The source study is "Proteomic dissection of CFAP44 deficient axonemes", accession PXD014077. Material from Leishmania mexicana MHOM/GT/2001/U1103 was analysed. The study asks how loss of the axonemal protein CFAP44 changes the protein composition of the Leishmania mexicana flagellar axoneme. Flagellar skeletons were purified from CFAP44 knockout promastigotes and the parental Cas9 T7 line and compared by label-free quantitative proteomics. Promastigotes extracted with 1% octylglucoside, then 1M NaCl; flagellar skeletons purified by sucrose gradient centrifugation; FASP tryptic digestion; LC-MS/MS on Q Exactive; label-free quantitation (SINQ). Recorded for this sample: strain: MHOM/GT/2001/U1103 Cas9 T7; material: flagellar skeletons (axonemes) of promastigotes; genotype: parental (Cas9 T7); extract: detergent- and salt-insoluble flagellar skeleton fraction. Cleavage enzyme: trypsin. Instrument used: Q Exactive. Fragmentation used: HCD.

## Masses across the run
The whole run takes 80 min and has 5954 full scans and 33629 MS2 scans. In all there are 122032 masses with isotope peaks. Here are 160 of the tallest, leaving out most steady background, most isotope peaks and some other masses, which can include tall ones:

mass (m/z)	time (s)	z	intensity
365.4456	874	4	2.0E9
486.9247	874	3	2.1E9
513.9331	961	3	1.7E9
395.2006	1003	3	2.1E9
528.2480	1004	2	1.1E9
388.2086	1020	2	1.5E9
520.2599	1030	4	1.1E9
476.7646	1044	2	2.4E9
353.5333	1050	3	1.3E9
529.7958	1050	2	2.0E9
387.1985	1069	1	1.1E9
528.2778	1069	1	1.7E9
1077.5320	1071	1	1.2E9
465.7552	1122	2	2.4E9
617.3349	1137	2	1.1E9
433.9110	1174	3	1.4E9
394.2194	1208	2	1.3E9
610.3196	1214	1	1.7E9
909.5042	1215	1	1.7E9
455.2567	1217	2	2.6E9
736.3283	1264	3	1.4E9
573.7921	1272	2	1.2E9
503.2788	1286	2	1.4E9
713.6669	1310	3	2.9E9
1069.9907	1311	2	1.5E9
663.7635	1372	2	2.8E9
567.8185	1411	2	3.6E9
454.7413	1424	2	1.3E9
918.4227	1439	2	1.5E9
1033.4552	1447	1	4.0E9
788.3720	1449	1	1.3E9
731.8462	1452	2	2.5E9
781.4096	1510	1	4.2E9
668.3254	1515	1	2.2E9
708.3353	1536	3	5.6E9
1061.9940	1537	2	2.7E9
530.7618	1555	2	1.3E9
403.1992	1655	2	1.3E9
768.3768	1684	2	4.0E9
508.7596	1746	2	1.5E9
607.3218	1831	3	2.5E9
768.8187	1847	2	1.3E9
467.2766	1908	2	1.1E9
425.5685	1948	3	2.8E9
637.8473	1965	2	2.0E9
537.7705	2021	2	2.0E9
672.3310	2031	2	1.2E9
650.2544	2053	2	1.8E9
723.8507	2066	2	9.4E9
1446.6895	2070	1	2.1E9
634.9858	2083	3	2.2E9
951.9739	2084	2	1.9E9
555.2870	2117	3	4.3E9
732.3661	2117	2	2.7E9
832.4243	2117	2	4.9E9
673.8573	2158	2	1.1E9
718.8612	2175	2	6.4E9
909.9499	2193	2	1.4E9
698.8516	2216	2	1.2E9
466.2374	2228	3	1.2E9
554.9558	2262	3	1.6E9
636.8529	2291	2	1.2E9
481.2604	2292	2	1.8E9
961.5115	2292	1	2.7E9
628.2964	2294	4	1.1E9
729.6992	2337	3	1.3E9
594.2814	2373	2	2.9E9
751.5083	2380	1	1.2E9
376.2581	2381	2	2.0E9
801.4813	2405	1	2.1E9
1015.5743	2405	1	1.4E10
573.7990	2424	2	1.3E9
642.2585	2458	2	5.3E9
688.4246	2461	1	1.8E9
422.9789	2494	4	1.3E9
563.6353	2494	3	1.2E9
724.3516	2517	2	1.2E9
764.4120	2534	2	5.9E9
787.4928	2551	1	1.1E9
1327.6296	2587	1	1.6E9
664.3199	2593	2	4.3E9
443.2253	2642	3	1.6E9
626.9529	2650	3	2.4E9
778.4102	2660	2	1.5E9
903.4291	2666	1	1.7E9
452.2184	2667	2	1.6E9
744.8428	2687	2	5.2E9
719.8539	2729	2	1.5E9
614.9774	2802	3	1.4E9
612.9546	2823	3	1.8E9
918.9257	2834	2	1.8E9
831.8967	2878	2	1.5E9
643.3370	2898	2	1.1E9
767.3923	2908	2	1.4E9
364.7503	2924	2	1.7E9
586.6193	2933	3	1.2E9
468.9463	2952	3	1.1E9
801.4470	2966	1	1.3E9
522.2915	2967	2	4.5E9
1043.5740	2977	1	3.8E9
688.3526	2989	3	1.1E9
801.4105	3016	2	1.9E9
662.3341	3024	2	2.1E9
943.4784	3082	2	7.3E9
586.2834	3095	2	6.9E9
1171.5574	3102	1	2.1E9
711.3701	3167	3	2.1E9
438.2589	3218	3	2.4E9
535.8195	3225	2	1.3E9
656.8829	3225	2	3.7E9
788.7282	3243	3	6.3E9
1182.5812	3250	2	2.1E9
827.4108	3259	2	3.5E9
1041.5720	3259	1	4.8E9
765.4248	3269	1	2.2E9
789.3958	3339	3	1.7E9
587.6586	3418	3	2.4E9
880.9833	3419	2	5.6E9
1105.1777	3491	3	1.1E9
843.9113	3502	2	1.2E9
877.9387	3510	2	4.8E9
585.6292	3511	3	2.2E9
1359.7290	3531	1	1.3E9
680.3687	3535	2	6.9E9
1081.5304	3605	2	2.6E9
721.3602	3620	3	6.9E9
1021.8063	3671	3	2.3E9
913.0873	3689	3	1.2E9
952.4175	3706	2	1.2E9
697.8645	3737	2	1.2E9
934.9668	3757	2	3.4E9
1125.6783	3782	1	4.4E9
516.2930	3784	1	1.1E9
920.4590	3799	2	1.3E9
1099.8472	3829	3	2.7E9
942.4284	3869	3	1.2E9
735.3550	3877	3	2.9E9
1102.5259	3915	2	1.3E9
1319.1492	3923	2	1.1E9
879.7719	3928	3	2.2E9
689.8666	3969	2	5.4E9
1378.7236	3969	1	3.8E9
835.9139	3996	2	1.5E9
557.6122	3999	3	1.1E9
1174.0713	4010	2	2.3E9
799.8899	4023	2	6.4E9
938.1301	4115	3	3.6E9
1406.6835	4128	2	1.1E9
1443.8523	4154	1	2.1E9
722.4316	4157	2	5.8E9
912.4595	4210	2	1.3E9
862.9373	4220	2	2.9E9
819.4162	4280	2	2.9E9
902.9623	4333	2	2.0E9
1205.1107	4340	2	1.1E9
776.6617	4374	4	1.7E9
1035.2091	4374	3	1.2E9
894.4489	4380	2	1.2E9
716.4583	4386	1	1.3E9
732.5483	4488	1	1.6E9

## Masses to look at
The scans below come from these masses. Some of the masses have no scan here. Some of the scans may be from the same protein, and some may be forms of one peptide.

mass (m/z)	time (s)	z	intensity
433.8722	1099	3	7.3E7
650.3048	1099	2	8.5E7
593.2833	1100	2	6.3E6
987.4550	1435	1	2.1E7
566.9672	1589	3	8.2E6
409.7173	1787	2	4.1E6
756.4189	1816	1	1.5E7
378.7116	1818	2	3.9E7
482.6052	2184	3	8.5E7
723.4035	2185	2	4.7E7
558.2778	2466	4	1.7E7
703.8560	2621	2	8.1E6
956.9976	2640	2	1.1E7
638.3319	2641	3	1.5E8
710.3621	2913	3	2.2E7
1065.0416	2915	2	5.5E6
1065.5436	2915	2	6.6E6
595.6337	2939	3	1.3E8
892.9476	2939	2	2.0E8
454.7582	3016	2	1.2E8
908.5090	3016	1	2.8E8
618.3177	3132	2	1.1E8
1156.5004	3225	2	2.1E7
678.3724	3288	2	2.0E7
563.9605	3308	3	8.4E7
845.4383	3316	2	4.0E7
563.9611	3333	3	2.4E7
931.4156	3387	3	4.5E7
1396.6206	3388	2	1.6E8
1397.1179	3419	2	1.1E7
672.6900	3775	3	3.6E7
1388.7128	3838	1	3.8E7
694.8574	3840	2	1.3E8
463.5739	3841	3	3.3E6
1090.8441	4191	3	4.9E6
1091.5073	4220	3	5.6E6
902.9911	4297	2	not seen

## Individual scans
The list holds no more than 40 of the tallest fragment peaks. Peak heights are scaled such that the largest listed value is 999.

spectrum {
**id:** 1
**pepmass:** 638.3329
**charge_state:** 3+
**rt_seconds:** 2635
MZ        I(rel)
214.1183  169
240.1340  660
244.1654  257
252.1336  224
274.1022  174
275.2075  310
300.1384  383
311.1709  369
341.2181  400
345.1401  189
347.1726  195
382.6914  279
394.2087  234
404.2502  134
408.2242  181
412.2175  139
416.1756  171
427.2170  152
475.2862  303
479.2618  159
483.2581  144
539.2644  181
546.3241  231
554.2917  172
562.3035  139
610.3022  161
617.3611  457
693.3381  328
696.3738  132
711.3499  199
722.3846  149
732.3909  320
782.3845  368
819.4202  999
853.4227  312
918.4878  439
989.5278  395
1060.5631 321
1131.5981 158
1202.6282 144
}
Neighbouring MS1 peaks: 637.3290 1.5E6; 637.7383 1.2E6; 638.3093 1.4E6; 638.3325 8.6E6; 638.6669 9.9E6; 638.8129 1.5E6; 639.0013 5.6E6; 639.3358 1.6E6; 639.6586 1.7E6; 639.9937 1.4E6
Peak assignments: 214.1183 is internal AAA; 240.1340 is internal APA; 274.1022 is internal SDA; 275.2075 is y2; 300.1384 is b3; 311.1709 is internal APAA; 345.1401 is internal SDAA; 404.2502 is y3; 408.2242 is internal PAPAA; 412.2175 is internal PAAAT; 475.2862 is y4; 479.2618 is internal PAPAAA; 483.2581 is internal PAAATA; 539.2644 is b6; 546.3241 is y5; 562.3035 is y19(3+); 610.3022 is b7; 617.3611 is y6; 693.3381 is b8-H2O; 711.3499 is b8; 732.3909 is y7; 782.3845 is b9; 819.4202 is y8; 853.4227 is b10; 918.4878 is y9; 989.5278 is y10; 1060.5631 is y11; 1131.5981 is y12; 1202.6282 is y13
Proposed peptide: MPAPAAATAAAAVSDAAAEKK, 95%

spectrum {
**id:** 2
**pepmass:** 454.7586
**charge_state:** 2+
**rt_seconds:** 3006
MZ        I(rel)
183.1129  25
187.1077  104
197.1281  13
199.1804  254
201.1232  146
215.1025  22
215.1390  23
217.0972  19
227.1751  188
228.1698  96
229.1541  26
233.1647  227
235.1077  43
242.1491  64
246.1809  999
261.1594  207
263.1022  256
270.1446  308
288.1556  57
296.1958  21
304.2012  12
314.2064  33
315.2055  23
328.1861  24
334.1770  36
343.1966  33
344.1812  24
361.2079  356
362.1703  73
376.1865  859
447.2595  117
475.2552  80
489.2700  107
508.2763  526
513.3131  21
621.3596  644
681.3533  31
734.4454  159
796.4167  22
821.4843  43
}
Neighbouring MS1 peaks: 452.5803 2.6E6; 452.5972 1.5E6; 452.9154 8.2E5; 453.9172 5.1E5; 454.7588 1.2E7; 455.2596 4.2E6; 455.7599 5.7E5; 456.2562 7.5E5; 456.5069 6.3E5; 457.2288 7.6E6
Peak assignments: 183.1129 is internal SI-H2O; 187.1077 is internal DV-CO; 199.1804 is internal IL-CO; 201.1232 is internal SI; 215.1025 is internal DV; 227.1751 is internal IL; 228.1698 is y2-H2O; 229.1541 is y2-NH3; 233.1647 is internal LF-CO; 235.1077 is internal FD-CO; 246.1809 is y2; 261.1594 is internal LF; 263.1022 is internal FD; 270.1446 is b3-H2O; 288.1556 is b3; 296.1958 is internal SIL-H2O; 314.2064 is internal SIL; 343.1966 is y3-H2O; 344.1812 is y3-NH3; 361.2079 is y3; 362.1703 is internal FDV; 376.1865 is internal LFD; 475.2552 is internal LFDV; 489.2700 is internal ILFD; 508.2763 is y4; 621.3596 is y5; 734.4454 is y6; 821.4843 is y7
Proposed peptide: SSILFDVK, 99%

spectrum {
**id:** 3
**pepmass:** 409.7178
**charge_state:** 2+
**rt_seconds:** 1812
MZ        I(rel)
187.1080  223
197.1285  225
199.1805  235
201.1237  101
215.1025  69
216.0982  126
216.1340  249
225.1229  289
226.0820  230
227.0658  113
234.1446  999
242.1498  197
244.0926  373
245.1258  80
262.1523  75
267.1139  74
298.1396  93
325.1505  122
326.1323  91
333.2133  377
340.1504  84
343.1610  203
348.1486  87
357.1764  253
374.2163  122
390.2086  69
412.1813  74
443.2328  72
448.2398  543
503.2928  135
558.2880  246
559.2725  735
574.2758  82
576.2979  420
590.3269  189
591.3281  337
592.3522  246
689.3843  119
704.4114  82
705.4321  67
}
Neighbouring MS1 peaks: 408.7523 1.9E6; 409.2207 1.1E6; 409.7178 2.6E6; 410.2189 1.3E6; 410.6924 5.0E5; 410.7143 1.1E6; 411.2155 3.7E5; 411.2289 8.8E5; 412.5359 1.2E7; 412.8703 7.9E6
Peak assignments: 187.1080 is internal VS; 215.1025 is internal DV; 216.0982 is internal QD-CO; 216.1340 is y2-H2O; 225.1229 is b2-H2O; 234.1446 is y2; 242.1498 is internal LQ; 244.0926 is internal QD; 333.2133 is y3; 343.1610 is internal QDV; 357.1764 is internal LQD; 448.2398 is y4; 558.2880 is y5-H2O; 559.2725 is y5-NH3; 576.2979 is y5; 689.3843 is y6
Proposed peptide: (ac)-SLQDVSK, 99%

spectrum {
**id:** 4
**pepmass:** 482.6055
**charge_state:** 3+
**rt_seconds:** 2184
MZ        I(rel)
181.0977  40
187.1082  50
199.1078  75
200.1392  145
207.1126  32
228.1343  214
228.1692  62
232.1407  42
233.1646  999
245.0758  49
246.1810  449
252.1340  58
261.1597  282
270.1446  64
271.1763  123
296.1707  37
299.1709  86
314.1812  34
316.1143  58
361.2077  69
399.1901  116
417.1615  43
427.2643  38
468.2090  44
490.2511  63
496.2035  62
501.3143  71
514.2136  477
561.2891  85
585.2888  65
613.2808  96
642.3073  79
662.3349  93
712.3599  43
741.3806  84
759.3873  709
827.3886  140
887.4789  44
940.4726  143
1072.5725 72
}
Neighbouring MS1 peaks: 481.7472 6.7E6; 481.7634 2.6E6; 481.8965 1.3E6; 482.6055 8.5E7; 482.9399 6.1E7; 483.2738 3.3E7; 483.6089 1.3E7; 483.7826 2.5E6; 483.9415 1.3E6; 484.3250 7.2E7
Peak assignments: 181.0977 is internal PT-H2O; 199.1078 is internal PT; 200.1392 is internal AK; 228.1343 is internal LGG; 228.1692 is y2-H2O; 233.1646 is a2; 245.0758 is internal ED; 246.1810 is y2; 252.1340 is internal PTA-H2O; 261.1597 is b2; 270.1446 is internal PTA; 299.1709 is internal LGGA; 314.1812 is internal GGAK; 316.1143 is internal AED; 361.2077 is y3; 399.1901 is internal PTAE; 417.1615 is internal TAED; 490.2511 is y4; 514.2136 is internal PTAED; 561.2891 is y5; 613.2808 is internal PTAEDV; 662.3349 is y6; 741.3806 is y7-H2O; 759.3873 is y7; 887.4789 is y8
Proposed peptide: LFLGGAKPTAEDVK, 99%

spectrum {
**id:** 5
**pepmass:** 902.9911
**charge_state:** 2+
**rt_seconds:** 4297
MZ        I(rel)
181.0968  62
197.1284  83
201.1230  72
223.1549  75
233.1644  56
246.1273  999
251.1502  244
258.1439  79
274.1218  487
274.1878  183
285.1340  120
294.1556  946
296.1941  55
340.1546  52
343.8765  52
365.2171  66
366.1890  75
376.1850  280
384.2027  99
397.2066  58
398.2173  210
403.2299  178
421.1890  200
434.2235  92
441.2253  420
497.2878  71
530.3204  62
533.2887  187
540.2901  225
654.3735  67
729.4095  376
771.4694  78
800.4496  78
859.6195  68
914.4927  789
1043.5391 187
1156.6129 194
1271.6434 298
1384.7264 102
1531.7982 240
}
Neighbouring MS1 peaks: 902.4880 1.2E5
Peak assignments: none made
Proposed peptide: no confident match
Seems to contain ions of: C(cam)IFLDLEPTVVDEVR (2+, m/z 902.96): 274.1218 is b2; 274.1878 is y2; 403.2299 is y3; 421.1890 is b3; 914.4927 is y8; 1043.5391 is y9; 1156.6129 is y10; 1271.6434 is y11; 1384.7264 is y12; 1531.7982 is y13

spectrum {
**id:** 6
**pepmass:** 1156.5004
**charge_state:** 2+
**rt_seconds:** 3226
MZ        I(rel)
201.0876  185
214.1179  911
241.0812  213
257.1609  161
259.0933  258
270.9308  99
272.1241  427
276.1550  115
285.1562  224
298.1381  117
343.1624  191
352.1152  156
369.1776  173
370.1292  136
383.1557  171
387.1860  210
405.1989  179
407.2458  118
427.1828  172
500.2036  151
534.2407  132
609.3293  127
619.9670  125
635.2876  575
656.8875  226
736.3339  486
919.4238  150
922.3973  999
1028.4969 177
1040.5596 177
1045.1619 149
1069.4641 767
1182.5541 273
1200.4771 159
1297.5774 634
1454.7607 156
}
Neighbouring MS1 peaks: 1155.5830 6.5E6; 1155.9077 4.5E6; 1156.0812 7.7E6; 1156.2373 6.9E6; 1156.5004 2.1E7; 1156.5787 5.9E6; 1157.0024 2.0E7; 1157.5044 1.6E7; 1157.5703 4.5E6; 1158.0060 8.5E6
Peak assignments: 201.0876 is internal AE; 214.1179 is b3; 241.0812 is internal EE-H2O; 257.1609 is a4; 259.0933 is internal EE; 272.1241 is internal AAE; 276.1550 is y2; 285.1562 is b4; 343.1624 is internal AAAE; 387.1860 is y3-H2O; 405.1989 is y3; 534.2407 is y4; 635.2876 is y5; 736.3339 is y6; 922.3973 is y8; 1069.4641 is y9; 1182.5541 is y10; 1297.5774 is y11
Proposed peptide: AAAAEEEDDIDLFGETTEEEK, 99%

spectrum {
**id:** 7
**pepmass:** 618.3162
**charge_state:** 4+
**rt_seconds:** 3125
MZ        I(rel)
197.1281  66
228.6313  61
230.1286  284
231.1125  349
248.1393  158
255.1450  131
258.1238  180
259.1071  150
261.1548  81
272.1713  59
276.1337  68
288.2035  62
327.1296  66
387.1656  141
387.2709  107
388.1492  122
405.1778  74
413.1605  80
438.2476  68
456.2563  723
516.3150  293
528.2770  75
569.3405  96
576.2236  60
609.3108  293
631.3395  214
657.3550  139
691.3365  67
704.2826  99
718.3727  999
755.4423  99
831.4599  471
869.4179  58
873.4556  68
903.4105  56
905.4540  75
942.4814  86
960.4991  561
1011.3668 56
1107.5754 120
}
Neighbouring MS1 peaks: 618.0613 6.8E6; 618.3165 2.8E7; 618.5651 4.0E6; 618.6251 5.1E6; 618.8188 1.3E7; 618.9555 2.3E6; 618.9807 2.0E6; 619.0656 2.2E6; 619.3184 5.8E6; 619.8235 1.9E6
Peak assignments: none made
Proposed peptide: unassigned

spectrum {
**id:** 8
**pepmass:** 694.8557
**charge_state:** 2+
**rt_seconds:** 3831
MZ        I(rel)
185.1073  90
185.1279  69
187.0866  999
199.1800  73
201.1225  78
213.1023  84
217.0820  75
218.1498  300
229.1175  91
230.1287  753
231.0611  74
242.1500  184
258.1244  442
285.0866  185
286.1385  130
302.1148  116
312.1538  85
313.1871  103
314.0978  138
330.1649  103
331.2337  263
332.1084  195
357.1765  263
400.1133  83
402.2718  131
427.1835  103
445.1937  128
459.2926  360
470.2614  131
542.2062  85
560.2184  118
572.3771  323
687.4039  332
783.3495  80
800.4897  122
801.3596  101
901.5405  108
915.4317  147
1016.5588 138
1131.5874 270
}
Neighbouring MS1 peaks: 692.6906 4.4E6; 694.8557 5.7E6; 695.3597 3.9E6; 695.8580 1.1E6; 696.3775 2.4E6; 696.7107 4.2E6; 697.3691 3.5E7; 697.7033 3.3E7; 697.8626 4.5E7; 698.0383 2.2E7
Peak assignments: 185.1279 is internal AL; 201.1225 is y2-NH3; 217.0820 is internal DT; 218.1498 is y2; 229.1175 is internal ID; 230.1287 is a2; 231.0611 is internal DD; 242.1500 is internal LGA; 258.1244 is b2; 286.1385 is internal DLG; 302.1148 is internal WD; 312.1538 is internal DTI-H2O; 313.1871 is internal GALA; 314.0978 is internal DDT-H2O; 330.1649 is internal DTI; 331.2337 is y3; 332.1084 is internal DDT; 357.1765 is internal DLGA; 402.2718 is y4; 445.1937 is internal DDTI; 459.2926 is y5; 572.3771 is y6; 687.4039 is y7; 800.4897 is y8; 901.5405 is y9; 1016.5588 is y10; 1131.5874 is y11
Proposed peptide: AWDDTIDLGALAK, 99%

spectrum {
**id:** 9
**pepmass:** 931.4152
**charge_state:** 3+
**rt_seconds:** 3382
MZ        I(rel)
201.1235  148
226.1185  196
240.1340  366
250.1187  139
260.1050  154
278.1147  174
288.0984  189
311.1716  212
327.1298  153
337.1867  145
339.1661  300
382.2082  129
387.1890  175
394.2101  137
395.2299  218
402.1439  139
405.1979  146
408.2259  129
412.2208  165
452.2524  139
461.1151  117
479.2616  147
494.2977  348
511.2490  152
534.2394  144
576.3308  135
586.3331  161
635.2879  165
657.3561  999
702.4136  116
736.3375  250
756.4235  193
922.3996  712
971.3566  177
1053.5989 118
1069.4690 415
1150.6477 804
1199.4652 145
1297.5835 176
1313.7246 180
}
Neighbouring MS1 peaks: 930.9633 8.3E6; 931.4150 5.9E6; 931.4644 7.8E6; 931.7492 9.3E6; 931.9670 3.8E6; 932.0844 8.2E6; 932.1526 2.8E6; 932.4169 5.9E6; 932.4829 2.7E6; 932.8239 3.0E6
Peak assignments: 226.1185 is b3-H2O; 240.1340 is internal APA; 311.1716 is internal APAA; 337.1867 is internal APAP; 382.2082 is internal PAAAA; 387.1890 is y3-H2O; 394.2101 is b5-H2O; 405.1979 is y3; 408.2259 is internal PAPAA; 412.2208 is b5; 461.1151 is internal DDDD; 479.2616 is internal PAPAAA; 511.2490 is internal PAAAAE; 534.2394 is y4; 635.2879 is y5; 736.3375 is y6; 922.3996 is y8; 1069.4690 is y9; 1297.5835 is y11
Proposed peptide: ATAPAPAAAAEDDDDIDLFGETTEEEK, 90%

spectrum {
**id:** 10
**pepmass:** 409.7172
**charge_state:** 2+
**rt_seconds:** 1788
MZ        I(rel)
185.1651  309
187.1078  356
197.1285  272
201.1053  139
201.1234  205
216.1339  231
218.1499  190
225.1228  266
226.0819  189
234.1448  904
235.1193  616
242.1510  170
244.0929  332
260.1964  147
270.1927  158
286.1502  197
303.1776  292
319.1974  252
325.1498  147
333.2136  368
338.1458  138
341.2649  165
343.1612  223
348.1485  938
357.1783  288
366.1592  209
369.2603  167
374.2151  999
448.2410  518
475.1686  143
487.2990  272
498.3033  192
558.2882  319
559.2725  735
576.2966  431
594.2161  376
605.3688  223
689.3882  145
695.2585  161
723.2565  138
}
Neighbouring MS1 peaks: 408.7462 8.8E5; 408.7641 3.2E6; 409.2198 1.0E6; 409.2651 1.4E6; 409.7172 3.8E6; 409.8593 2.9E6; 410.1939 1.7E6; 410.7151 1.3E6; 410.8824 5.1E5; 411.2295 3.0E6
Same precursor as scan 3 and at about the same time. Shared peaks include scan 3's y2, y3, y4, y5 and y6.
Peak assignments: 216.1339 is y2-H2O; 225.1228 is b2-H2O; 234.1448 is y2; 333.2136 is y3; 343.1612 is internal QDV; 357.1783 is internal LQD; 448.2410 is y4; 558.2882 is y5-H2O; 559.2725 is y5-NH3; 576.2966 is y5; 689.3882 is y6
Proposed peptide: (ac)-SLQDVSK, 99%

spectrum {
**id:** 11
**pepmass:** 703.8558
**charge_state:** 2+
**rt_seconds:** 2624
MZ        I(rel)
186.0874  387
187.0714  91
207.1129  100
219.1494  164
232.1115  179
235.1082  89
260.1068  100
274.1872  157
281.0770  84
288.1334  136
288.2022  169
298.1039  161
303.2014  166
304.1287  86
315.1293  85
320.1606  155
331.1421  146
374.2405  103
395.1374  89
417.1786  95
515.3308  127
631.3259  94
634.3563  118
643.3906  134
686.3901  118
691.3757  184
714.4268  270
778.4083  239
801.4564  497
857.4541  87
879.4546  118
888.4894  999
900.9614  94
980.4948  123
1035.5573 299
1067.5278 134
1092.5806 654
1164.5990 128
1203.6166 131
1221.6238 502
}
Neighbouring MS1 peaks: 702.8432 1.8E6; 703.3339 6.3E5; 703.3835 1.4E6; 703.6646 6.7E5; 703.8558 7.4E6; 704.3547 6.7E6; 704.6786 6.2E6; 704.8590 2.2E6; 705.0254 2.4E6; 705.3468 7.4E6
Peak assignments: 186.0874 is b2; 187.0714 is internal EG; 207.1129 is internal FS-CO; 235.1082 is internal FS; 288.2022 is y2; 298.1039 is b3-NH3; 315.1293 is b3; 515.3308 is y4; 643.3906 is y5; 714.4268 is y6; 801.4564 is y7; 888.4894 is y8; 1035.5573 is y9; 1092.5806 is y10; 1203.6166 is y11-H2O; 1221.6238 is y11
Proposed peptide: GQEGFSSAQNILR, 99%

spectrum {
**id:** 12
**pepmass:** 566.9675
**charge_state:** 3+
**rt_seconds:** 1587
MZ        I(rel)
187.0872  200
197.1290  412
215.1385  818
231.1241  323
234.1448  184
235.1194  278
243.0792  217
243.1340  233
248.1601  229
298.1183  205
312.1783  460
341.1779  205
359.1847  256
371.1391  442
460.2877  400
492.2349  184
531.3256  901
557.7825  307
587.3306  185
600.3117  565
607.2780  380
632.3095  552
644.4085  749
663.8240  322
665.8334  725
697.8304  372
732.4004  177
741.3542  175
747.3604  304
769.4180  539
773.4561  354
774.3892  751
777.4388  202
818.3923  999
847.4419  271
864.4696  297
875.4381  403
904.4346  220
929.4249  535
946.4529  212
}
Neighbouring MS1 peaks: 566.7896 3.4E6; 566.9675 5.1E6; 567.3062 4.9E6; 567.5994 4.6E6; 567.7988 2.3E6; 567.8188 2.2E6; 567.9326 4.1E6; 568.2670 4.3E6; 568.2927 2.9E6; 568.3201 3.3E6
Peak assignments: none made
Proposed peptide: none found

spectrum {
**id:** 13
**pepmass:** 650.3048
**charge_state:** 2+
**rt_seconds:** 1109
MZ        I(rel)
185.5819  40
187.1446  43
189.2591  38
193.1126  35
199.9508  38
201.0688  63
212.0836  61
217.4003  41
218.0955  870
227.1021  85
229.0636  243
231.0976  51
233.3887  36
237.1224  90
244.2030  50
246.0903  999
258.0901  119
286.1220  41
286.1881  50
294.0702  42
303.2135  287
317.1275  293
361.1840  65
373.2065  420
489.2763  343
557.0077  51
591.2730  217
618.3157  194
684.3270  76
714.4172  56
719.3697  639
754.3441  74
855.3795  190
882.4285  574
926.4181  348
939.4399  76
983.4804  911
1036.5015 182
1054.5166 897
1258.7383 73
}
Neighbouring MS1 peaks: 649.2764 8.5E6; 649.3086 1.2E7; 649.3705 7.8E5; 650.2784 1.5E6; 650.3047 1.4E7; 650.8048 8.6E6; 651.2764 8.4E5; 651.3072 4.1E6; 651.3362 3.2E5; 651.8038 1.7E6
Peak assignments: 218.0955 is a2; 229.0636 is b2-NH3; 231.0976 is internal TE; 246.0903 is b2; 286.1881 is y2-NH3; 303.2135 is y2; 317.1275 is b3; 489.2763 is y4; 618.3157 is y5; 719.3697 is y6; 882.4285 is y7; 983.4804 is y8; 1036.5015 is y9-H2O; 1054.5166 is y9
Proposed peptide: NMATYTEGERK, 99%

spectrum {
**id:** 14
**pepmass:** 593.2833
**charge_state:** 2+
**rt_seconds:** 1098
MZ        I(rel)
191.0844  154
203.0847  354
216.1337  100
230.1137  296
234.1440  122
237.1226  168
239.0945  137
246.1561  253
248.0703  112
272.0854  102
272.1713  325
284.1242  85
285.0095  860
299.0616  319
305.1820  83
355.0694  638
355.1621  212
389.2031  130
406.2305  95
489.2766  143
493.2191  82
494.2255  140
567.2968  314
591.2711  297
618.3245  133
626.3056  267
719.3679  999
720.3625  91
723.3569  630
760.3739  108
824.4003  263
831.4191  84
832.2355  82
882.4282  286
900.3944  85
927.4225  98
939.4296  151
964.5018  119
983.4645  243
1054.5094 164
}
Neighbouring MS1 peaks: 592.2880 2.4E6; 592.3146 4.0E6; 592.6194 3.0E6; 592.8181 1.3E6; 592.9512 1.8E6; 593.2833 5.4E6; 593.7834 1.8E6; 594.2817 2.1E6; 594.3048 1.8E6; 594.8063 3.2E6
Relative to scan 13, this peptide measures about 114.04 Da lighter. The two peak together, so the shorter may have broken off the longer in the ion source. Recurring here: that scan's y4, y5, y6, y7, y8 and y9. Shifted by that mass: scan 13's b3 to 203.0847 (b2 here).
Peak assignments: 203.0847 is b2; 489.2766 is y4; 618.3245 is y5; 719.3679 is y6; 882.4282 is y7; 983.4645 is y8; 1054.5094 is y9
Proposed peptide: MATYTEGERK, 99%

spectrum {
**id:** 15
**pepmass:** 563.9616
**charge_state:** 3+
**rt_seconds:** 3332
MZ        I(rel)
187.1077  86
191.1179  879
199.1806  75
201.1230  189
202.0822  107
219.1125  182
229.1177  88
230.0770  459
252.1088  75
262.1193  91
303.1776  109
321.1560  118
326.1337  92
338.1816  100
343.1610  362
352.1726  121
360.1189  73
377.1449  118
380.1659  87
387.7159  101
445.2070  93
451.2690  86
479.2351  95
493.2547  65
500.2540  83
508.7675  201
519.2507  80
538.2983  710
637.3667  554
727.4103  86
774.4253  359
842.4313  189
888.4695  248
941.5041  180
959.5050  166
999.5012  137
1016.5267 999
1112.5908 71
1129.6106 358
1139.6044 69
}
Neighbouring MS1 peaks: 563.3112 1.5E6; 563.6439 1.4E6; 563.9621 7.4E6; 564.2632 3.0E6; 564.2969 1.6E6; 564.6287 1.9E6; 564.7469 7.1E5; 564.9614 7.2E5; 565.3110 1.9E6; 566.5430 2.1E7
Peak assignments: 187.1077 is internal VS; 191.1179 is a2; 201.1230 is internal SL; 202.0822 is internal ND-CO; 219.1125 is b2; 229.1177 is internal DL; 230.0770 is internal ND; 252.1088 is internal NH; 262.1193 is internal FN; 321.1560 is y2-NH3; 338.1816 is y2; 343.1610 is internal NDL; 377.1449 is internal FND; 380.1659 is internal GANH; 387.7159 is y6(2+); 451.2690 is y3; 500.2540 is y9-NH3(2+); 508.7675 is y9(2+); 538.2983 is y4; 637.3667 is y5; 774.4253 is y6; 888.4695 is y7; 959.5050 is y8; 999.5012 is y9-NH3; 1016.5267 is y9; 1112.5908 is y10-NH3; 1129.6106 is y10
Proposed peptide: AFNDLLGANHVSLYR, 99%

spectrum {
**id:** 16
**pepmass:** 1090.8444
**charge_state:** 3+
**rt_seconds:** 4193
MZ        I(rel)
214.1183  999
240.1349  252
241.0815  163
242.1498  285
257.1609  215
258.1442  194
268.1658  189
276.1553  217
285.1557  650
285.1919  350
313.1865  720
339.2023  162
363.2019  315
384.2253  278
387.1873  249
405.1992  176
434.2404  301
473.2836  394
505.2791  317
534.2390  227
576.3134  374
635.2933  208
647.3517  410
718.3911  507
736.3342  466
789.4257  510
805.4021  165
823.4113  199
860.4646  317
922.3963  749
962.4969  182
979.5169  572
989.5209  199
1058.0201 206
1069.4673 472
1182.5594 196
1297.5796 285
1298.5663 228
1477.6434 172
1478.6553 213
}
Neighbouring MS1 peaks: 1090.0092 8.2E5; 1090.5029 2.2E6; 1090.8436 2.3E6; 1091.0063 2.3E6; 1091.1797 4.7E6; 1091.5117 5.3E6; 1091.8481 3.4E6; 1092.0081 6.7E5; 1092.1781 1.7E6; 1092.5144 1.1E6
Against scan 6, the neutral mass is about 958.53 Da heavier. Shared peaks include that scan's y3, y4, y5, y6, y8, y9, y10 and y11.
Peak assignments: 214.1183 is b3; 240.1349 is internal PAA; 242.1498 is internal AAV; 258.1442 is y2-H2O; 268.1658 is internal VAP; 276.1553 is y2; 285.1557 is internal AAAA; 285.1919 is a4; 313.1865 is b4; 339.2023 is internal AVAP; 363.2019 is internal APPP; 384.2253 is b5; 387.1873 is y3-H2O; 405.1992 is y3; 434.2404 is internal PPPAA; 505.2791 is internal PPPAAA; 534.2390 is y4; 635.2933 is y5; 736.3342 is y6; 922.3963 is y8; 1069.4673 is y9; 1182.5594 is y10; 1297.5796 is y11; 1298.5663 is y25(2+)
Proposed peptide: AAAVAPPPAAAAAAAAEEEDDIDLFGETTEEEK, 90%

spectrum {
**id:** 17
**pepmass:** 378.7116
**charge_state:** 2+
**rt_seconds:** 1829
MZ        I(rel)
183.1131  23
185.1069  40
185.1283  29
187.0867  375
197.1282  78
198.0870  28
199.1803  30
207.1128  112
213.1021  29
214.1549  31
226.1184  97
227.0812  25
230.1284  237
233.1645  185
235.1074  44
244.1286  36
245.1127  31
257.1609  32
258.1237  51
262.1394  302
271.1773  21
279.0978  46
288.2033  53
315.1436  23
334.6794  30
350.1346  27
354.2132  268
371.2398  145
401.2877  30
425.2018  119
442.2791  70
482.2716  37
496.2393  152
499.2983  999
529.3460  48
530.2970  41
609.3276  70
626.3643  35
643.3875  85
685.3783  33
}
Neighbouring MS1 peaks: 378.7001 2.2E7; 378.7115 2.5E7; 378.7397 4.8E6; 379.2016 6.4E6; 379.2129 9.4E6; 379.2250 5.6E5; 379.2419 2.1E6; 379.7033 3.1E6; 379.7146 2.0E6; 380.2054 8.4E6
Peak assignments: 197.1282 is internal PV; 226.1184 is internal GAP; 230.1284 is a2; 257.1609 is y2-NH3; 258.1237 is b2; 315.1436 is b3; 334.6794 is y6-NH3(2+); 354.2132 is y3-NH3; 371.2398 is y3; 442.2791 is y4; 482.2716 is y5-NH3; 499.2983 is y5; 685.3783 is y6
Proposed peptide: AWGAPVR, 99%

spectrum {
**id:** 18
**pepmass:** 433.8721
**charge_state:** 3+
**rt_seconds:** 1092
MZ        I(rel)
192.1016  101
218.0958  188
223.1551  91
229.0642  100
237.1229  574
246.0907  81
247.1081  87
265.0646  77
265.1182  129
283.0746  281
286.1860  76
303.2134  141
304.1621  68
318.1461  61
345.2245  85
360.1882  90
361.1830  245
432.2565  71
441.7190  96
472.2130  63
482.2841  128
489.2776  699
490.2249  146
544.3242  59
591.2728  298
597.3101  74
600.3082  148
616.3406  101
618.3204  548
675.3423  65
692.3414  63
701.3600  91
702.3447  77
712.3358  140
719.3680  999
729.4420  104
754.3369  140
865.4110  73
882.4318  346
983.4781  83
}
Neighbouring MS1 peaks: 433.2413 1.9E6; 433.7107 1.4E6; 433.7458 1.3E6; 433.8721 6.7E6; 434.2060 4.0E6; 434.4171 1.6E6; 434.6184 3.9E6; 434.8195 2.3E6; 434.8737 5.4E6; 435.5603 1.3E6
Same neutral mass as scan 13, at another charge and at about the same time. Shared peaks include scan 13's b2, y2, y4, y5, y6, y7 and y8.
Peak assignments: 218.0958 is a2; 229.0642 is b2-NH3; 237.1229 is internal TY-CO; 246.0907 is b2; 247.1081 is internal TY-H2O; 265.1182 is internal TY; 286.1860 is y2-NH3; 303.2134 is y2; 360.1882 is y6(2+); 432.2565 is y3; 441.7190 is y7(2+); 472.2130 is internal EGER; 489.2776 is y4; 600.3082 is y5-H2O; 618.3204 is y5; 701.3600 is y6-H2O; 702.3447 is y6-NH3; 719.3680 is y6; 865.4110 is y7-NH3; 882.4318 is y7; 983.4781 is y8
Proposed peptide: NMATYTEGERK, 99%

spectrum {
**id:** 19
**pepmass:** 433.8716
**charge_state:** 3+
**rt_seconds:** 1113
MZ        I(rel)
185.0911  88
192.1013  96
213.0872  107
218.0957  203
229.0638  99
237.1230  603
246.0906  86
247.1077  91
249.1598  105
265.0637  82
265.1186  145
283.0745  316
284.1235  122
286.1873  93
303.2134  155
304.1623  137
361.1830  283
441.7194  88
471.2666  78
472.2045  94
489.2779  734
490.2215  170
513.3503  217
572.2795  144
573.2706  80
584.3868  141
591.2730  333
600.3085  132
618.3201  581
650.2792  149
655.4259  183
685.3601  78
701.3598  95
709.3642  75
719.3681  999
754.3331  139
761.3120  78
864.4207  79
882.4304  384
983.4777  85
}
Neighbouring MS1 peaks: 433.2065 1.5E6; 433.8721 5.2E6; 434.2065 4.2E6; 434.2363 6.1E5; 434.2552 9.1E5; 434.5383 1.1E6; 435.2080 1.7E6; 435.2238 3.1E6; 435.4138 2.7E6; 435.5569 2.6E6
The same precursor as scan 18 and at about the same time. The peaks in common include scan 18's b2, y2, y4, y5, y6, y7, y7(2+) and y8.
Peak assignments: 218.0957 is a2; 229.0638 is b2-NH3; 237.1230 is internal TY-CO; 246.0906 is b2; 247.1077 is internal TY-H2O; 265.1186 is internal TY; 286.1873 is y2-NH3; 303.2134 is y2; 441.7194 is y7(2+); 471.2666 is y4-H2O; 489.2779 is y4; 600.3085 is y5-H2O; 618.3201 is y5; 701.3598 is y6-H2O; 719.3681 is y6; 864.4207 is y7-H2O; 882.4304 is y7; 983.4777 is y8
Proposed peptide: NMATYTEGERK, 99%

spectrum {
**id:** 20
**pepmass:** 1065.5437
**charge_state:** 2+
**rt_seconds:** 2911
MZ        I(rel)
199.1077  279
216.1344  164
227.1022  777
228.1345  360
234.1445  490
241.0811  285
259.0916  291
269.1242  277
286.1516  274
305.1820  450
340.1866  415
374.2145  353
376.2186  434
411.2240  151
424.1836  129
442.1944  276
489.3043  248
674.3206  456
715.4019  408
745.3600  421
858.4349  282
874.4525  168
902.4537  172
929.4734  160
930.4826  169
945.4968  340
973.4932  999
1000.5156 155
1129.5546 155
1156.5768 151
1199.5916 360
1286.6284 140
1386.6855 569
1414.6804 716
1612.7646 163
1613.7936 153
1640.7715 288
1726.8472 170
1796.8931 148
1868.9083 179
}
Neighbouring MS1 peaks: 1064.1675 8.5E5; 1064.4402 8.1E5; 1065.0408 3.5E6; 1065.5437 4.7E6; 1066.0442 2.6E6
Peak assignments: 199.1077 is internal PE-CO; 216.1344 is y2-H2O; 227.1022 is internal PE; 234.1445 is y2; 269.1242 is b2-NH3; 286.1516 is b2; 305.1820 is y3; 340.1866 is internal PEL; 376.2186 is y4; 411.2240 is internal LAPE; 442.1944 is internal PESQ; 489.3043 is y5; 715.4019 is y7; 902.4537 is b7; 930.4826 is y9; 945.4968 is a8; 973.4932 is b8; 1000.5156 is y18(2+); 1156.5768 is y11; 1199.5916 is b10; 1286.6284 is b11; 1386.6855 is a12; 1414.6804 is b12; 1640.7715 is b14
Proposed peptide: ERPFVC(cam)LAPESQPELAASK as its M+1 isotope, 99%

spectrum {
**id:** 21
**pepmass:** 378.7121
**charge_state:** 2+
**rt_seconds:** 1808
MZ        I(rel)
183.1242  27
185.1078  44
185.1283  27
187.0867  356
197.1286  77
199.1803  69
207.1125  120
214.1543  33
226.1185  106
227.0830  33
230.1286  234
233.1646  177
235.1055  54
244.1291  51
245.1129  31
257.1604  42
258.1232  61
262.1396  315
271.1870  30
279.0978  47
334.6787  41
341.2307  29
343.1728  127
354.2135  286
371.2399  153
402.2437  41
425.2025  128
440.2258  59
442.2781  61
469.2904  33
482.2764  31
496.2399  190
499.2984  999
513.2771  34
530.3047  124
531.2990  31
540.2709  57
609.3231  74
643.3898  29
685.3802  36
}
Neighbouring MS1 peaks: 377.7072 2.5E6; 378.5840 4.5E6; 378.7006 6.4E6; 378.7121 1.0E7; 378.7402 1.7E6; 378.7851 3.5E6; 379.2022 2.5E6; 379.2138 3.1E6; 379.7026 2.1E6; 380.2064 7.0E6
The same precursor as scan 17 and at about the same time. Recurring here: that scan's b2, y3, y4, y5 and y6.
Peak assignments: 197.1286 is internal PV; 226.1185 is internal GAP; 230.1286 is a2; 257.1604 is y2-NH3; 258.1232 is b2; 334.6787 is y6-NH3(2+); 354.2135 is y3-NH3; 371.2399 is y3; 442.2781 is y4; 482.2764 is y5-NH3; 499.2984 is y5; 685.3802 is y6
Proposed peptide: AWGAPVR, 99%

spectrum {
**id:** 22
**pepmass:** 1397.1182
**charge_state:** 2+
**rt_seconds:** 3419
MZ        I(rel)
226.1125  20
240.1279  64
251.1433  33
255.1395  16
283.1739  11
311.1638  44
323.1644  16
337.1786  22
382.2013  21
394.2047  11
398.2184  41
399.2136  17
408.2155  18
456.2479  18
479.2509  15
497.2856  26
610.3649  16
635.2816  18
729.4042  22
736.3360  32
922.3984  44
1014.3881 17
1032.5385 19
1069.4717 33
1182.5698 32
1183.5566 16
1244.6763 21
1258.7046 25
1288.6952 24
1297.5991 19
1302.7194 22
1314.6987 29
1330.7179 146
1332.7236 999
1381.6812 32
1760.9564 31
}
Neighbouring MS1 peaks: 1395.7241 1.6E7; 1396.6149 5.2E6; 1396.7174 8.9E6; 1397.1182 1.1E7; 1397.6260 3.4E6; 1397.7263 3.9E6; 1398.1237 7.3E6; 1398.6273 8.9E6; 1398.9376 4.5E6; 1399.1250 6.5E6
Peak assignments: 394.2047 is b5-H2O; 635.2816 is y5; 736.3360 is y6; 922.3984 is y8; 1069.4717 is y9; 1182.5698 is y10; 1297.5991 is y11
Proposed peptide: ATAPAPAAAAEDDDDIDLFGETTEEEK as its M+1 isotope, 60%

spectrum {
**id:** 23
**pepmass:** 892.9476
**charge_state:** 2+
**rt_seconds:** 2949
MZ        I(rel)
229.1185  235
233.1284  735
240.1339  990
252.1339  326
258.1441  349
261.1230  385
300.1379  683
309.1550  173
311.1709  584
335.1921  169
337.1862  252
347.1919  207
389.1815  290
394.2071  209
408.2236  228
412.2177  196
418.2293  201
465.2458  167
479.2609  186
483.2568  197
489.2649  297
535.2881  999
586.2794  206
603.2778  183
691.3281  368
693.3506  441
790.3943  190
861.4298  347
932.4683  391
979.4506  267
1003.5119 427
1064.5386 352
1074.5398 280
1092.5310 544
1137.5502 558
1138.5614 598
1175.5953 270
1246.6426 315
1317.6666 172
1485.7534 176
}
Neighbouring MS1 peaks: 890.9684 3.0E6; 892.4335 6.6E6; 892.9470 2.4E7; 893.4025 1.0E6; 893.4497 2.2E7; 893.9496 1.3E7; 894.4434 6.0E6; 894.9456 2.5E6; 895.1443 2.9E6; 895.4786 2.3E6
Relative to scan 1, this peptide measures about 128.10 Da lighter. Recurring here: that scan's b3. Shifted by that mass: scan 1's y4 to 347.1919 (y3 here), y5 to 418.2293 (y4 here), y6 to 489.2649 (y5 here), y8 to 691.3281 (y7 here), y9 to 790.3943 (y8 here).
Peak assignments: 240.1339 is internal APA; 258.1441 is y2-H2O; 300.1379 is b3; 311.1709 is internal APAA; 337.1862 is internal PAPA; 347.1919 is y3; 408.2236 is internal PAPAA; 412.2177 is internal PAAAT; 418.2293 is y4; 479.2609 is internal PAPAAA; 483.2568 is internal PAAATA; 489.2649 is y5; 586.2794 is y6-H2O; 691.3281 is y7; 790.3943 is y8; 861.4298 is y9; 932.4683 is y10; 1003.5119 is y11; 1074.5398 is y12; 1175.5953 is y13; 1317.6666 is y15; 1485.7534 is y17
Proposed peptide: MPAPAAATAAAAVSDAAAEK, 99%

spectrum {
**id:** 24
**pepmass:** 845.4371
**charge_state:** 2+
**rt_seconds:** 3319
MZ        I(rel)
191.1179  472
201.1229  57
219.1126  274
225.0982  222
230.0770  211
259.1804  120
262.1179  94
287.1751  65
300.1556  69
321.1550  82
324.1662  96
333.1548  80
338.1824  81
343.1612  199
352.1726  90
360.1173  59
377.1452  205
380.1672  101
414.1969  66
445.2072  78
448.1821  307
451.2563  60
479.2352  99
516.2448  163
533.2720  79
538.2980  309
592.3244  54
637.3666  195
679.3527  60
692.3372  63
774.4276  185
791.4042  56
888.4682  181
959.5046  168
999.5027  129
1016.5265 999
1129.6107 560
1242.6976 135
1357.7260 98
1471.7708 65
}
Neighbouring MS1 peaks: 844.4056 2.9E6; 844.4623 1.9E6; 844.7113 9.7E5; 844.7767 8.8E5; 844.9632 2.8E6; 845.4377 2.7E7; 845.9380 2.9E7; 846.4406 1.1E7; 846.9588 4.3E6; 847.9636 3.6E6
Same neutral mass as scan 15, at another charge and at about the same time. Recurring here: scan 15's y2, y4, y5, y6, y7, y8, y9 and y10.
Peak assignments: 191.1179 is a2; 201.1229 is internal SL; 219.1126 is b2; 230.0770 is internal ND; 262.1179 is internal FN; 321.1550 is y2-NH3; 324.1662 is internal HVS; 333.1548 is b3; 338.1824 is y2; 343.1612 is internal NDL; 377.1452 is internal FND; 380.1672 is internal GANH; 448.1821 is b4; 538.2980 is y4; 637.3666 is y5; 774.4276 is y6; 888.4682 is y7; 959.5046 is y8; 999.5027 is y9-NH3; 1016.5265 is y9; 1129.6107 is y10; 1242.6976 is y11; 1357.7260 is y12; 1471.7708 is y13
Proposed peptide: AFNDLLGANHVSLYR, 99%

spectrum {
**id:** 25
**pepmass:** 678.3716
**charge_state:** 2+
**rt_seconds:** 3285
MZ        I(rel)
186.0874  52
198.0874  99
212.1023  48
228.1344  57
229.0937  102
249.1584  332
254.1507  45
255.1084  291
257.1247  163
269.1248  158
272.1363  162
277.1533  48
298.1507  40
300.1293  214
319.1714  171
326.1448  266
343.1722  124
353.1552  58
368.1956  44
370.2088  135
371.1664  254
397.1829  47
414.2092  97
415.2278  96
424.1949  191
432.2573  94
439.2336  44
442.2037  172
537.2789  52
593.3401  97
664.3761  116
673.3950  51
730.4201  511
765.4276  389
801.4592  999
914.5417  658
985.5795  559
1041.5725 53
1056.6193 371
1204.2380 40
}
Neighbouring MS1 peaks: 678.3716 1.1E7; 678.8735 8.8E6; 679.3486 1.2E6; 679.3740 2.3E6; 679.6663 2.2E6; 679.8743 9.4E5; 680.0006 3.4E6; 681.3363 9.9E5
Peak assignments: 186.0874 is internal GQ; 229.0937 is b4; 257.1247 is internal AGQ; 272.1363 is a5; 300.1293 is b5; 319.1714 is y3; 343.1722 is a6; 353.1552 is b6-H2O; 370.2088 is internal IAGQ; 371.1664 is b6; 414.2092 is a7; 415.2278 is y4-NH3; 424.1949 is b7-H2O; 432.2573 is y4; 442.2037 is b7; 537.2789 is b8-H2O; 673.3950 is y6; 730.4201 is y7; 801.4592 is y8; 914.5417 is y9; 985.5795 is y10; 1056.6193 is y11
Proposed peptide: GGGGAAAIAGQILGSR, 99%

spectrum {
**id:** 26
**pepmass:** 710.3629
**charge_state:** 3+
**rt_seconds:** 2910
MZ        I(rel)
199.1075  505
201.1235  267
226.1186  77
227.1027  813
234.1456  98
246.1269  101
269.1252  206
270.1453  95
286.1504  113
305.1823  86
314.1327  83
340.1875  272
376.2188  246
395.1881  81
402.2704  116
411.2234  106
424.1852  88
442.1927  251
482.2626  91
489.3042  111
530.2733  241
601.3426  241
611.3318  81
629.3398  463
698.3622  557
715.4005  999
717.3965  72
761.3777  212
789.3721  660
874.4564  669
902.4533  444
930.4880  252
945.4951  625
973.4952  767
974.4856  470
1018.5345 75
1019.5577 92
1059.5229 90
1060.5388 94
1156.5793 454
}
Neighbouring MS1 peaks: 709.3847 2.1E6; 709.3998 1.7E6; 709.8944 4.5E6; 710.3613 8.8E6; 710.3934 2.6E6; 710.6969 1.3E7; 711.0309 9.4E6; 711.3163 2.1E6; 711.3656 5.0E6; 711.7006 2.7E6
Peak assignments: 199.1075 is internal PE-CO; 226.1186 is internal QP; 227.1027 is internal PE; 234.1456 is y2; 269.1252 is b2-NH3; 286.1504 is b2; 305.1823 is y3; 314.1327 is internal PES; 340.1875 is internal PEL; 376.2188 is y4; 395.1881 is b6(2+); 411.2234 is internal LAPE; 442.1927 is internal PESQ; 482.2626 is internal PELAA; 489.3042 is y5; 530.2733 is b4; 601.3426 is a5; 611.3318 is b5-H2O; 629.3398 is b5; 698.3622 is y7-NH3; 715.4005 is y7; 761.3777 is a6; 789.3721 is b6; 874.4564 is a7; 902.4533 is b7; 930.4880 is y9; 945.4951 is a8; 973.4952 is b8; 1059.5229 is y10; 1156.5793 is y11
Proposed peptide: ERPFVC(cam)LAPESQPELAASK, 99%

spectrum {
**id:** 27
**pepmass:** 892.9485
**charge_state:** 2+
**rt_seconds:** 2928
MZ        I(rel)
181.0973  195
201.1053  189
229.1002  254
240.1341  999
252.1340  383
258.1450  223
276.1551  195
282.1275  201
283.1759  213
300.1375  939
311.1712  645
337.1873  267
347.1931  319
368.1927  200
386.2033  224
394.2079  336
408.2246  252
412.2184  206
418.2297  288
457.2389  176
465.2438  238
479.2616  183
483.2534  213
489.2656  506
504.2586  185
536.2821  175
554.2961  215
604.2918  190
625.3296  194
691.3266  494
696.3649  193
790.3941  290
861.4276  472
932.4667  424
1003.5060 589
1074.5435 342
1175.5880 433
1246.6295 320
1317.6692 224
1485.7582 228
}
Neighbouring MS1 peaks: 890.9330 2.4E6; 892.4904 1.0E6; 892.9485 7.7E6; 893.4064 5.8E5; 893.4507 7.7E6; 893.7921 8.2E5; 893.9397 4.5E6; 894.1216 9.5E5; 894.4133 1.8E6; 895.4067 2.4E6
Same precursor as scan 23 and at about the same time. The peaks in common include scan 23's y8, y9, y10, y11, y12, y13, y15 and y17.
Peak assignments: 201.1053 is a2; 229.1002 is b2; 240.1341 is internal APA; 258.1450 is y2-H2O; 276.1551 is y2; 282.1275 is b3-H2O; 300.1375 is b3; 311.1712 is internal APAA; 337.1873 is internal PAPA; 347.1931 is y3; 408.2246 is internal PAPAA; 412.2184 is internal PAAAT; 418.2297 is y4; 479.2616 is internal PAPAAA; 483.2534 is internal PAAATA; 489.2656 is y5; 604.2918 is y6; 691.3266 is y7; 790.3941 is y8; 861.4276 is y9; 932.4667 is y10; 1003.5060 is y11; 1074.5435 is y12; 1175.5880 is y13; 1246.6295 is y14; 1317.6692 is y15; 1485.7582 is y17
Proposed peptide: MPAPAAATAAAAVSDAAAEK, 99%

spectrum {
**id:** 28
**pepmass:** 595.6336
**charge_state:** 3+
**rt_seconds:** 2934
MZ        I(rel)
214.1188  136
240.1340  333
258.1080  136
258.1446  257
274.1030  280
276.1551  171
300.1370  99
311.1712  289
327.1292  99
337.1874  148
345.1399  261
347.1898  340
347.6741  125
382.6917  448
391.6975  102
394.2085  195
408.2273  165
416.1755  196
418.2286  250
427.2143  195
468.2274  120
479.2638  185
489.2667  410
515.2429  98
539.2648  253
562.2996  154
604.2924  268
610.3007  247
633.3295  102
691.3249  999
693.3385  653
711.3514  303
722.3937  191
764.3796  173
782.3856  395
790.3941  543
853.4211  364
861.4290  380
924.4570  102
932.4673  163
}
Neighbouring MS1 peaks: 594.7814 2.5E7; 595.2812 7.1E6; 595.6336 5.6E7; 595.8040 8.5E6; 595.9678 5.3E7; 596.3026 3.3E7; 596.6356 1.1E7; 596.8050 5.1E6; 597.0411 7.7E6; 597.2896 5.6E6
The same neutral mass as scan 23, in a different charge state and at about the same time. Shared peaks include that scan's b3, y3, y4, y5, y7, y8, y9 and y10.
Peak assignments: 214.1188 is internal AAA; 240.1340 is internal APA; 258.1080 is internal DAA; 258.1446 is y2-H2O; 274.1030 is internal SDA; 276.1551 is y2; 300.1370 is b3; 311.1712 is internal APAA; 337.1874 is internal PAPA; 345.1399 is internal SDAA; 347.1898 is y3; 418.2286 is y4; 468.2274 is b5; 479.2638 is internal PAPAAA; 489.2667 is y5; 539.2648 is b6; 604.2924 is y6; 610.3007 is b7; 691.3249 is y7; 693.3385 is b8-H2O; 711.3514 is b8; 764.3796 is b9-H2O; 782.3856 is b9; 790.3941 is y8; 853.4211 is b10; 861.4290 is y9; 924.4570 is b11; 932.4673 is y10
Proposed peptide: MPAPAAATAAAAVSDAAAEK, 98%

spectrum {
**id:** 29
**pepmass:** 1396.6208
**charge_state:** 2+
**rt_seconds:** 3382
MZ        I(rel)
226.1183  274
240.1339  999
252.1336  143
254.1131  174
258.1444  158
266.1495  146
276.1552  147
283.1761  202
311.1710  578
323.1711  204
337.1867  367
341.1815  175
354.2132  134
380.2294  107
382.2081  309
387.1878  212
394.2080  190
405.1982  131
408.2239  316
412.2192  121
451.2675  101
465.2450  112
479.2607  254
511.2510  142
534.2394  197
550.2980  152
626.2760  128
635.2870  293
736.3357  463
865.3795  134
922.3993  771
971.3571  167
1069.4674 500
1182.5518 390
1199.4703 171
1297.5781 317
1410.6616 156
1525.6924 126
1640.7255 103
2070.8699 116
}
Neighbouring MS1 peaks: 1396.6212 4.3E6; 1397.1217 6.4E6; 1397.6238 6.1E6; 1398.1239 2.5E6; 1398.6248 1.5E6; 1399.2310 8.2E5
Same neutral mass as scan 9, at another charge and at about the same time. The peaks in common include that scan's b5, y3, y4, y5, y6, y8, y9 and y11.
Peak assignments: 226.1183 is b3-H2O; 240.1339 is internal APA; 258.1444 is y2-H2O; 266.1495 is internal PAP; 276.1552 is y2; 311.1710 is internal APAA; 323.1711 is b4-H2O; 337.1867 is internal APAP; 341.1815 is b4; 382.2081 is internal PAAAA; 387.1878 is y3-H2O; 394.2080 is b5-H2O; 405.1982 is y3; 408.2239 is internal PAPAA; 412.2192 is b5; 479.2607 is internal PAPAAA; 511.2510 is internal PAAAAE; 534.2394 is y4; 635.2870 is y5; 736.3357 is y6; 865.3795 is y7; 922.3993 is y8; 1069.4674 is y9; 1182.5518 is y10; 1297.5781 is y11; 1410.6616 is y12; 1525.6924 is y13; 1640.7255 is y14
Proposed peptide: ATAPAPAAAAEDDDDIDLFGETTEEEK, 99%

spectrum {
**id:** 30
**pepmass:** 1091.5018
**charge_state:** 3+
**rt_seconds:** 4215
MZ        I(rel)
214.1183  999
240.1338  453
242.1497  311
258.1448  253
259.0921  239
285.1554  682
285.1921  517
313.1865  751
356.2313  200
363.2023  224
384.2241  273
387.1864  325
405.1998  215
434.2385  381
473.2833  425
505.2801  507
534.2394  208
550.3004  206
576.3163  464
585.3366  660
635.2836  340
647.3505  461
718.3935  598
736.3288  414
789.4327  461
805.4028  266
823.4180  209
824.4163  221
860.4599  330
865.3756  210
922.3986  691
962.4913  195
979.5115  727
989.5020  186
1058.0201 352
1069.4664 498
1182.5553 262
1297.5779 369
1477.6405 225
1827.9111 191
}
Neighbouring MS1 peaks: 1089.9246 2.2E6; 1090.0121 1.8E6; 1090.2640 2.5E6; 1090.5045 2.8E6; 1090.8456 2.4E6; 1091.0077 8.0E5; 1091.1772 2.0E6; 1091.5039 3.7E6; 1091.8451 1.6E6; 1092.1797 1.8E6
Peak assignments: 214.1183 is b3; 240.1338 is internal PAA; 242.1497 is internal AAV; 258.1448 is y2-H2O; 285.1554 is internal AAAA; 285.1921 is a4; 313.1865 is b4; 356.2313 is a5; 363.2023 is internal APPP; 384.2241 is b5; 387.1864 is y3-H2O; 405.1998 is y3; 434.2385 is internal PPPAA; 505.2801 is internal PPPAAA; 534.2394 is y4; 635.2836 is y5; 736.3288 is y6; 865.3756 is y7; 922.3986 is y8; 1069.4664 is y9; 1182.5553 is y10; 1297.5779 is y11
Proposed peptide: AAAVAPPPAAAAAAAAEEEDDIDLFGETTEEEK as its M+2 isotope, 90%

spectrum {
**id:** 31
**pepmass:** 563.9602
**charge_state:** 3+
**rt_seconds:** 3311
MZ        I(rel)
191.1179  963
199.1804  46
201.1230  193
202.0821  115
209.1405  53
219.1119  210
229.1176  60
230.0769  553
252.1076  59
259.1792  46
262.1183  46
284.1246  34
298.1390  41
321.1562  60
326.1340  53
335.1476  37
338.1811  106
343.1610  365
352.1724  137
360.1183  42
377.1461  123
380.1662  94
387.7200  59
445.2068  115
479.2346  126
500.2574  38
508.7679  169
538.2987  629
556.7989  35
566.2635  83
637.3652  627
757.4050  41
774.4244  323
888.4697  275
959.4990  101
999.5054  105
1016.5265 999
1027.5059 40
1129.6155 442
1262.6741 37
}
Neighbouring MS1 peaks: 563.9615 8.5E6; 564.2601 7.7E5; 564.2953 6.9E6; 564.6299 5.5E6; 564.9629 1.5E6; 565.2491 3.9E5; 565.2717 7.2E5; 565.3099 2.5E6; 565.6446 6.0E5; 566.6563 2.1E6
Same neutral mass as scan 24, in a different charge state and at about the same time. Shared peaks include that scan's y2, y4, y5, y6, y7, y8, y9 and y10.
Peak assignments: 191.1179 is a2; 201.1230 is internal SL; 202.0821 is internal ND-CO; 219.1119 is b2; 229.1176 is internal DL; 230.0769 is internal ND; 252.1076 is internal NH; 262.1183 is internal FN; 321.1562 is y2-NH3; 338.1811 is y2; 343.1610 is internal NDL; 377.1461 is internal FND; 380.1662 is internal GANH; 387.7200 is y6(2+); 500.2574 is y9-NH3(2+); 508.7679 is y9(2+); 538.2987 is y4; 556.7989 is y10-NH3(2+); 637.3652 is y5; 757.4050 is y6-NH3; 774.4244 is y6; 888.4697 is y7; 959.4990 is y8; 999.5054 is y9-NH3; 1016.5265 is y9; 1129.6155 is y10
Proposed peptide: AFNDLLGANHVSLYR, 99%

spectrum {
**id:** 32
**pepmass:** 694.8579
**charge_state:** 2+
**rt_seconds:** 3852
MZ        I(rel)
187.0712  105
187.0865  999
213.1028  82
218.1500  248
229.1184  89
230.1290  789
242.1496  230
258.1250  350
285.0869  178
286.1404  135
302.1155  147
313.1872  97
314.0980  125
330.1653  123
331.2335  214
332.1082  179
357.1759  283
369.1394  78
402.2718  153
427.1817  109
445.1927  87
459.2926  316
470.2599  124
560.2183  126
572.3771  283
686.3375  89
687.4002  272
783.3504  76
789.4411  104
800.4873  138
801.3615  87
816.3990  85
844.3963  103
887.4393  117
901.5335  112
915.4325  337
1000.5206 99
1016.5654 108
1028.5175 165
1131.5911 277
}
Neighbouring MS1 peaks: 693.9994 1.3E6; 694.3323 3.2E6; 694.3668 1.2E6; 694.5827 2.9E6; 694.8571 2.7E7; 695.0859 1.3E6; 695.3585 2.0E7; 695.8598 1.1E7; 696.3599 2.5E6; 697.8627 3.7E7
Same precursor as scan 8 and at about the same time. Shared peaks include that scan's y4, y5, y6, y7, y8, y9, y10 and y11.
Peak assignments: 218.1500 is y2; 229.1184 is internal ID; 230.1290 is a2; 242.1496 is internal LGA; 258.1250 is b2; 286.1404 is internal DLG; 302.1155 is internal WD; 313.1872 is internal GALA; 314.0980 is internal DDT-H2O; 330.1653 is internal DTI; 331.2335 is y3; 332.1082 is internal DDT; 357.1759 is internal DLGA; 402.2718 is y4; 445.1927 is internal DDTI; 459.2926 is y5; 572.3771 is y6; 686.3375 is p-NH3(2+); 687.4002 is y7; 800.4873 is y8; 901.5335 is y9; 1016.5654 is y10; 1131.5911 is y11
Proposed peptide: AWDDTIDLGALAK, 99%

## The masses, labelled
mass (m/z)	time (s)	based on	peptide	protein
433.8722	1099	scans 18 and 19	NMATYTEGERK	Translation elongation factor 1-beta (E9B4Q5)
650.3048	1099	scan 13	NMATYTEGERK	Translation elongation factor 1-beta (E9B4Q5)
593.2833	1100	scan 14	MATYTEGERK	Translation elongation factor 1-beta (E9B4Q5)
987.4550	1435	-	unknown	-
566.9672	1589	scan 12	unknown	-
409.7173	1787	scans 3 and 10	(ac)-SLQDVSK	Translation elongation factor 1-beta (E9B4Q5)
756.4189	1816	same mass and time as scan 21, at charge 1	AWGAPVR	Translation elongation factor 1-beta (E9B4Q5)
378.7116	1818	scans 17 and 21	AWGAPVR	Translation elongation factor 1-beta (E9B4Q5)
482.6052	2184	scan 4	LFLGGAKPTAEDVK	Translation elongation factor 1-beta (E9B4Q5)
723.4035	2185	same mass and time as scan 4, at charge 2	LFLGGAKPTAEDVK	Translation elongation factor 1-beta (E9B4Q5)
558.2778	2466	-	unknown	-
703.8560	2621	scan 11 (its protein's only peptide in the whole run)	GQEGFSSAQNILR	DNAJ domain protein (E9ASG7) (rests on one peptide)
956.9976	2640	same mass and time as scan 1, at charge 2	MPAPAAATAAAAVSDAAAEKK	Translation elongation factor 1-beta (E9B4Q5)
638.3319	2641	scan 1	MPAPAAATAAAAVSDAAAEKK	Translation elongation factor 1-beta (E9B4Q5)
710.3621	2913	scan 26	ERPFVC(cam)LAPESQPELAASK	EF-hand domain-containing protein (E9AZN3)
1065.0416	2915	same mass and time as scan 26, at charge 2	ERPFVC(cam)LAPESQPELAASK	EF-hand domain-containing protein (E9AZN3)
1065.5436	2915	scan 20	ERPFVC(cam)LAPESQPELAASK as its M+1 isotope	EF-hand domain-containing protein (E9AZN3)
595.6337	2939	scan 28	MPAPAAATAAAAVSDAAAEK	Translation elongation factor 1-beta (E9B4Q5)
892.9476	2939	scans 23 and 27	MPAPAAATAAAAVSDAAAEK	Translation elongation factor 1-beta (E9B4Q5)
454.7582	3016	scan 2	SSILFDVK	Translation elongation factor 1-beta (E9B4Q5)
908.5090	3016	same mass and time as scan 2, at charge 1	SSILFDVK	Translation elongation factor 1-beta (E9B4Q5)
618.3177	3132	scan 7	unknown	-
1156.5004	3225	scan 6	AAAAEEEDDIDLFGETTEEEK	Translation elongation factor 1-beta (E9B4Q5)
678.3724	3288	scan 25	GGGGAAAIAGQILGSR	EF-hand domain-containing protein (E9AZN3)
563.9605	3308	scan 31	AFNDLLGANHVSLYR	Translation elongation factor 1-beta (E9B4Q5)
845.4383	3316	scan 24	AFNDLLGANHVSLYR	Translation elongation factor 1-beta (E9B4Q5)
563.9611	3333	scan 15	AFNDLLGANHVSLYR	Translation elongation factor 1-beta (E9B4Q5)
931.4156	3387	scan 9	ATAPAPAAAAEDDDDIDLFGETTEEEK	a variant or close relative of Translation elongation factor 1-beta (E9B4Q5)
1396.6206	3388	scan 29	ATAPAPAAAAEDDDDIDLFGETTEEEK	a variant or close relative of Translation elongation factor 1-beta (E9B4Q5)
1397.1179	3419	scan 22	ATAPAPAAAAEDDDDIDLFGETTEEEK as its M+1 isotope (uncertain)	a variant or close relative of Translation elongation factor 1-beta (E9B4Q5), if the peptide is right
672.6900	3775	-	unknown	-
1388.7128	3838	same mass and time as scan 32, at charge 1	AWDDTIDLGALAK	a variant or close relative of Translation elongation factor 1-beta (E9B4Q5)
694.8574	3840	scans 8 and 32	AWDDTIDLGALAK	a variant or close relative of Translation elongation factor 1-beta (E9B4Q5)
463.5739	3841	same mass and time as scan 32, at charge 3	AWDDTIDLGALAK	a variant or close relative of Translation elongation factor 1-beta (E9B4Q5)
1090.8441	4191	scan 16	AAAVAPPPAAAAAAAAEEEDDIDLFGETTEEEK	Translation elongation factor 1-beta (E9B4Q5)
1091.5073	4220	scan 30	AAAVAPPPAAAAAAAAEEEDDIDLFGETTEEEK as its M+2 isotope	Translation elongation factor 1-beta (E9B4Q5)
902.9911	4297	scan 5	unknown	-

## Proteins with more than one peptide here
- Scans 1, 2, 3, 4, 6, 8, 9, 10, 13, 14, 15, 16, 17, 18, 19, 21, 23, 24, 27, 28, 29, 30, 31 and 32: 13 peptides of Translation elongation factor 1-beta (LMXM_33_0840, E9B4Q5) or of its close relatives. Scan 22 may belong here too.
- Scans 20, 25 and 26: 2 peptides of EF-hand domain-containing protein (LMXM_28_0710, E9AZN3). These scans cover residues 111-126 and 224-242 of its 585 residues.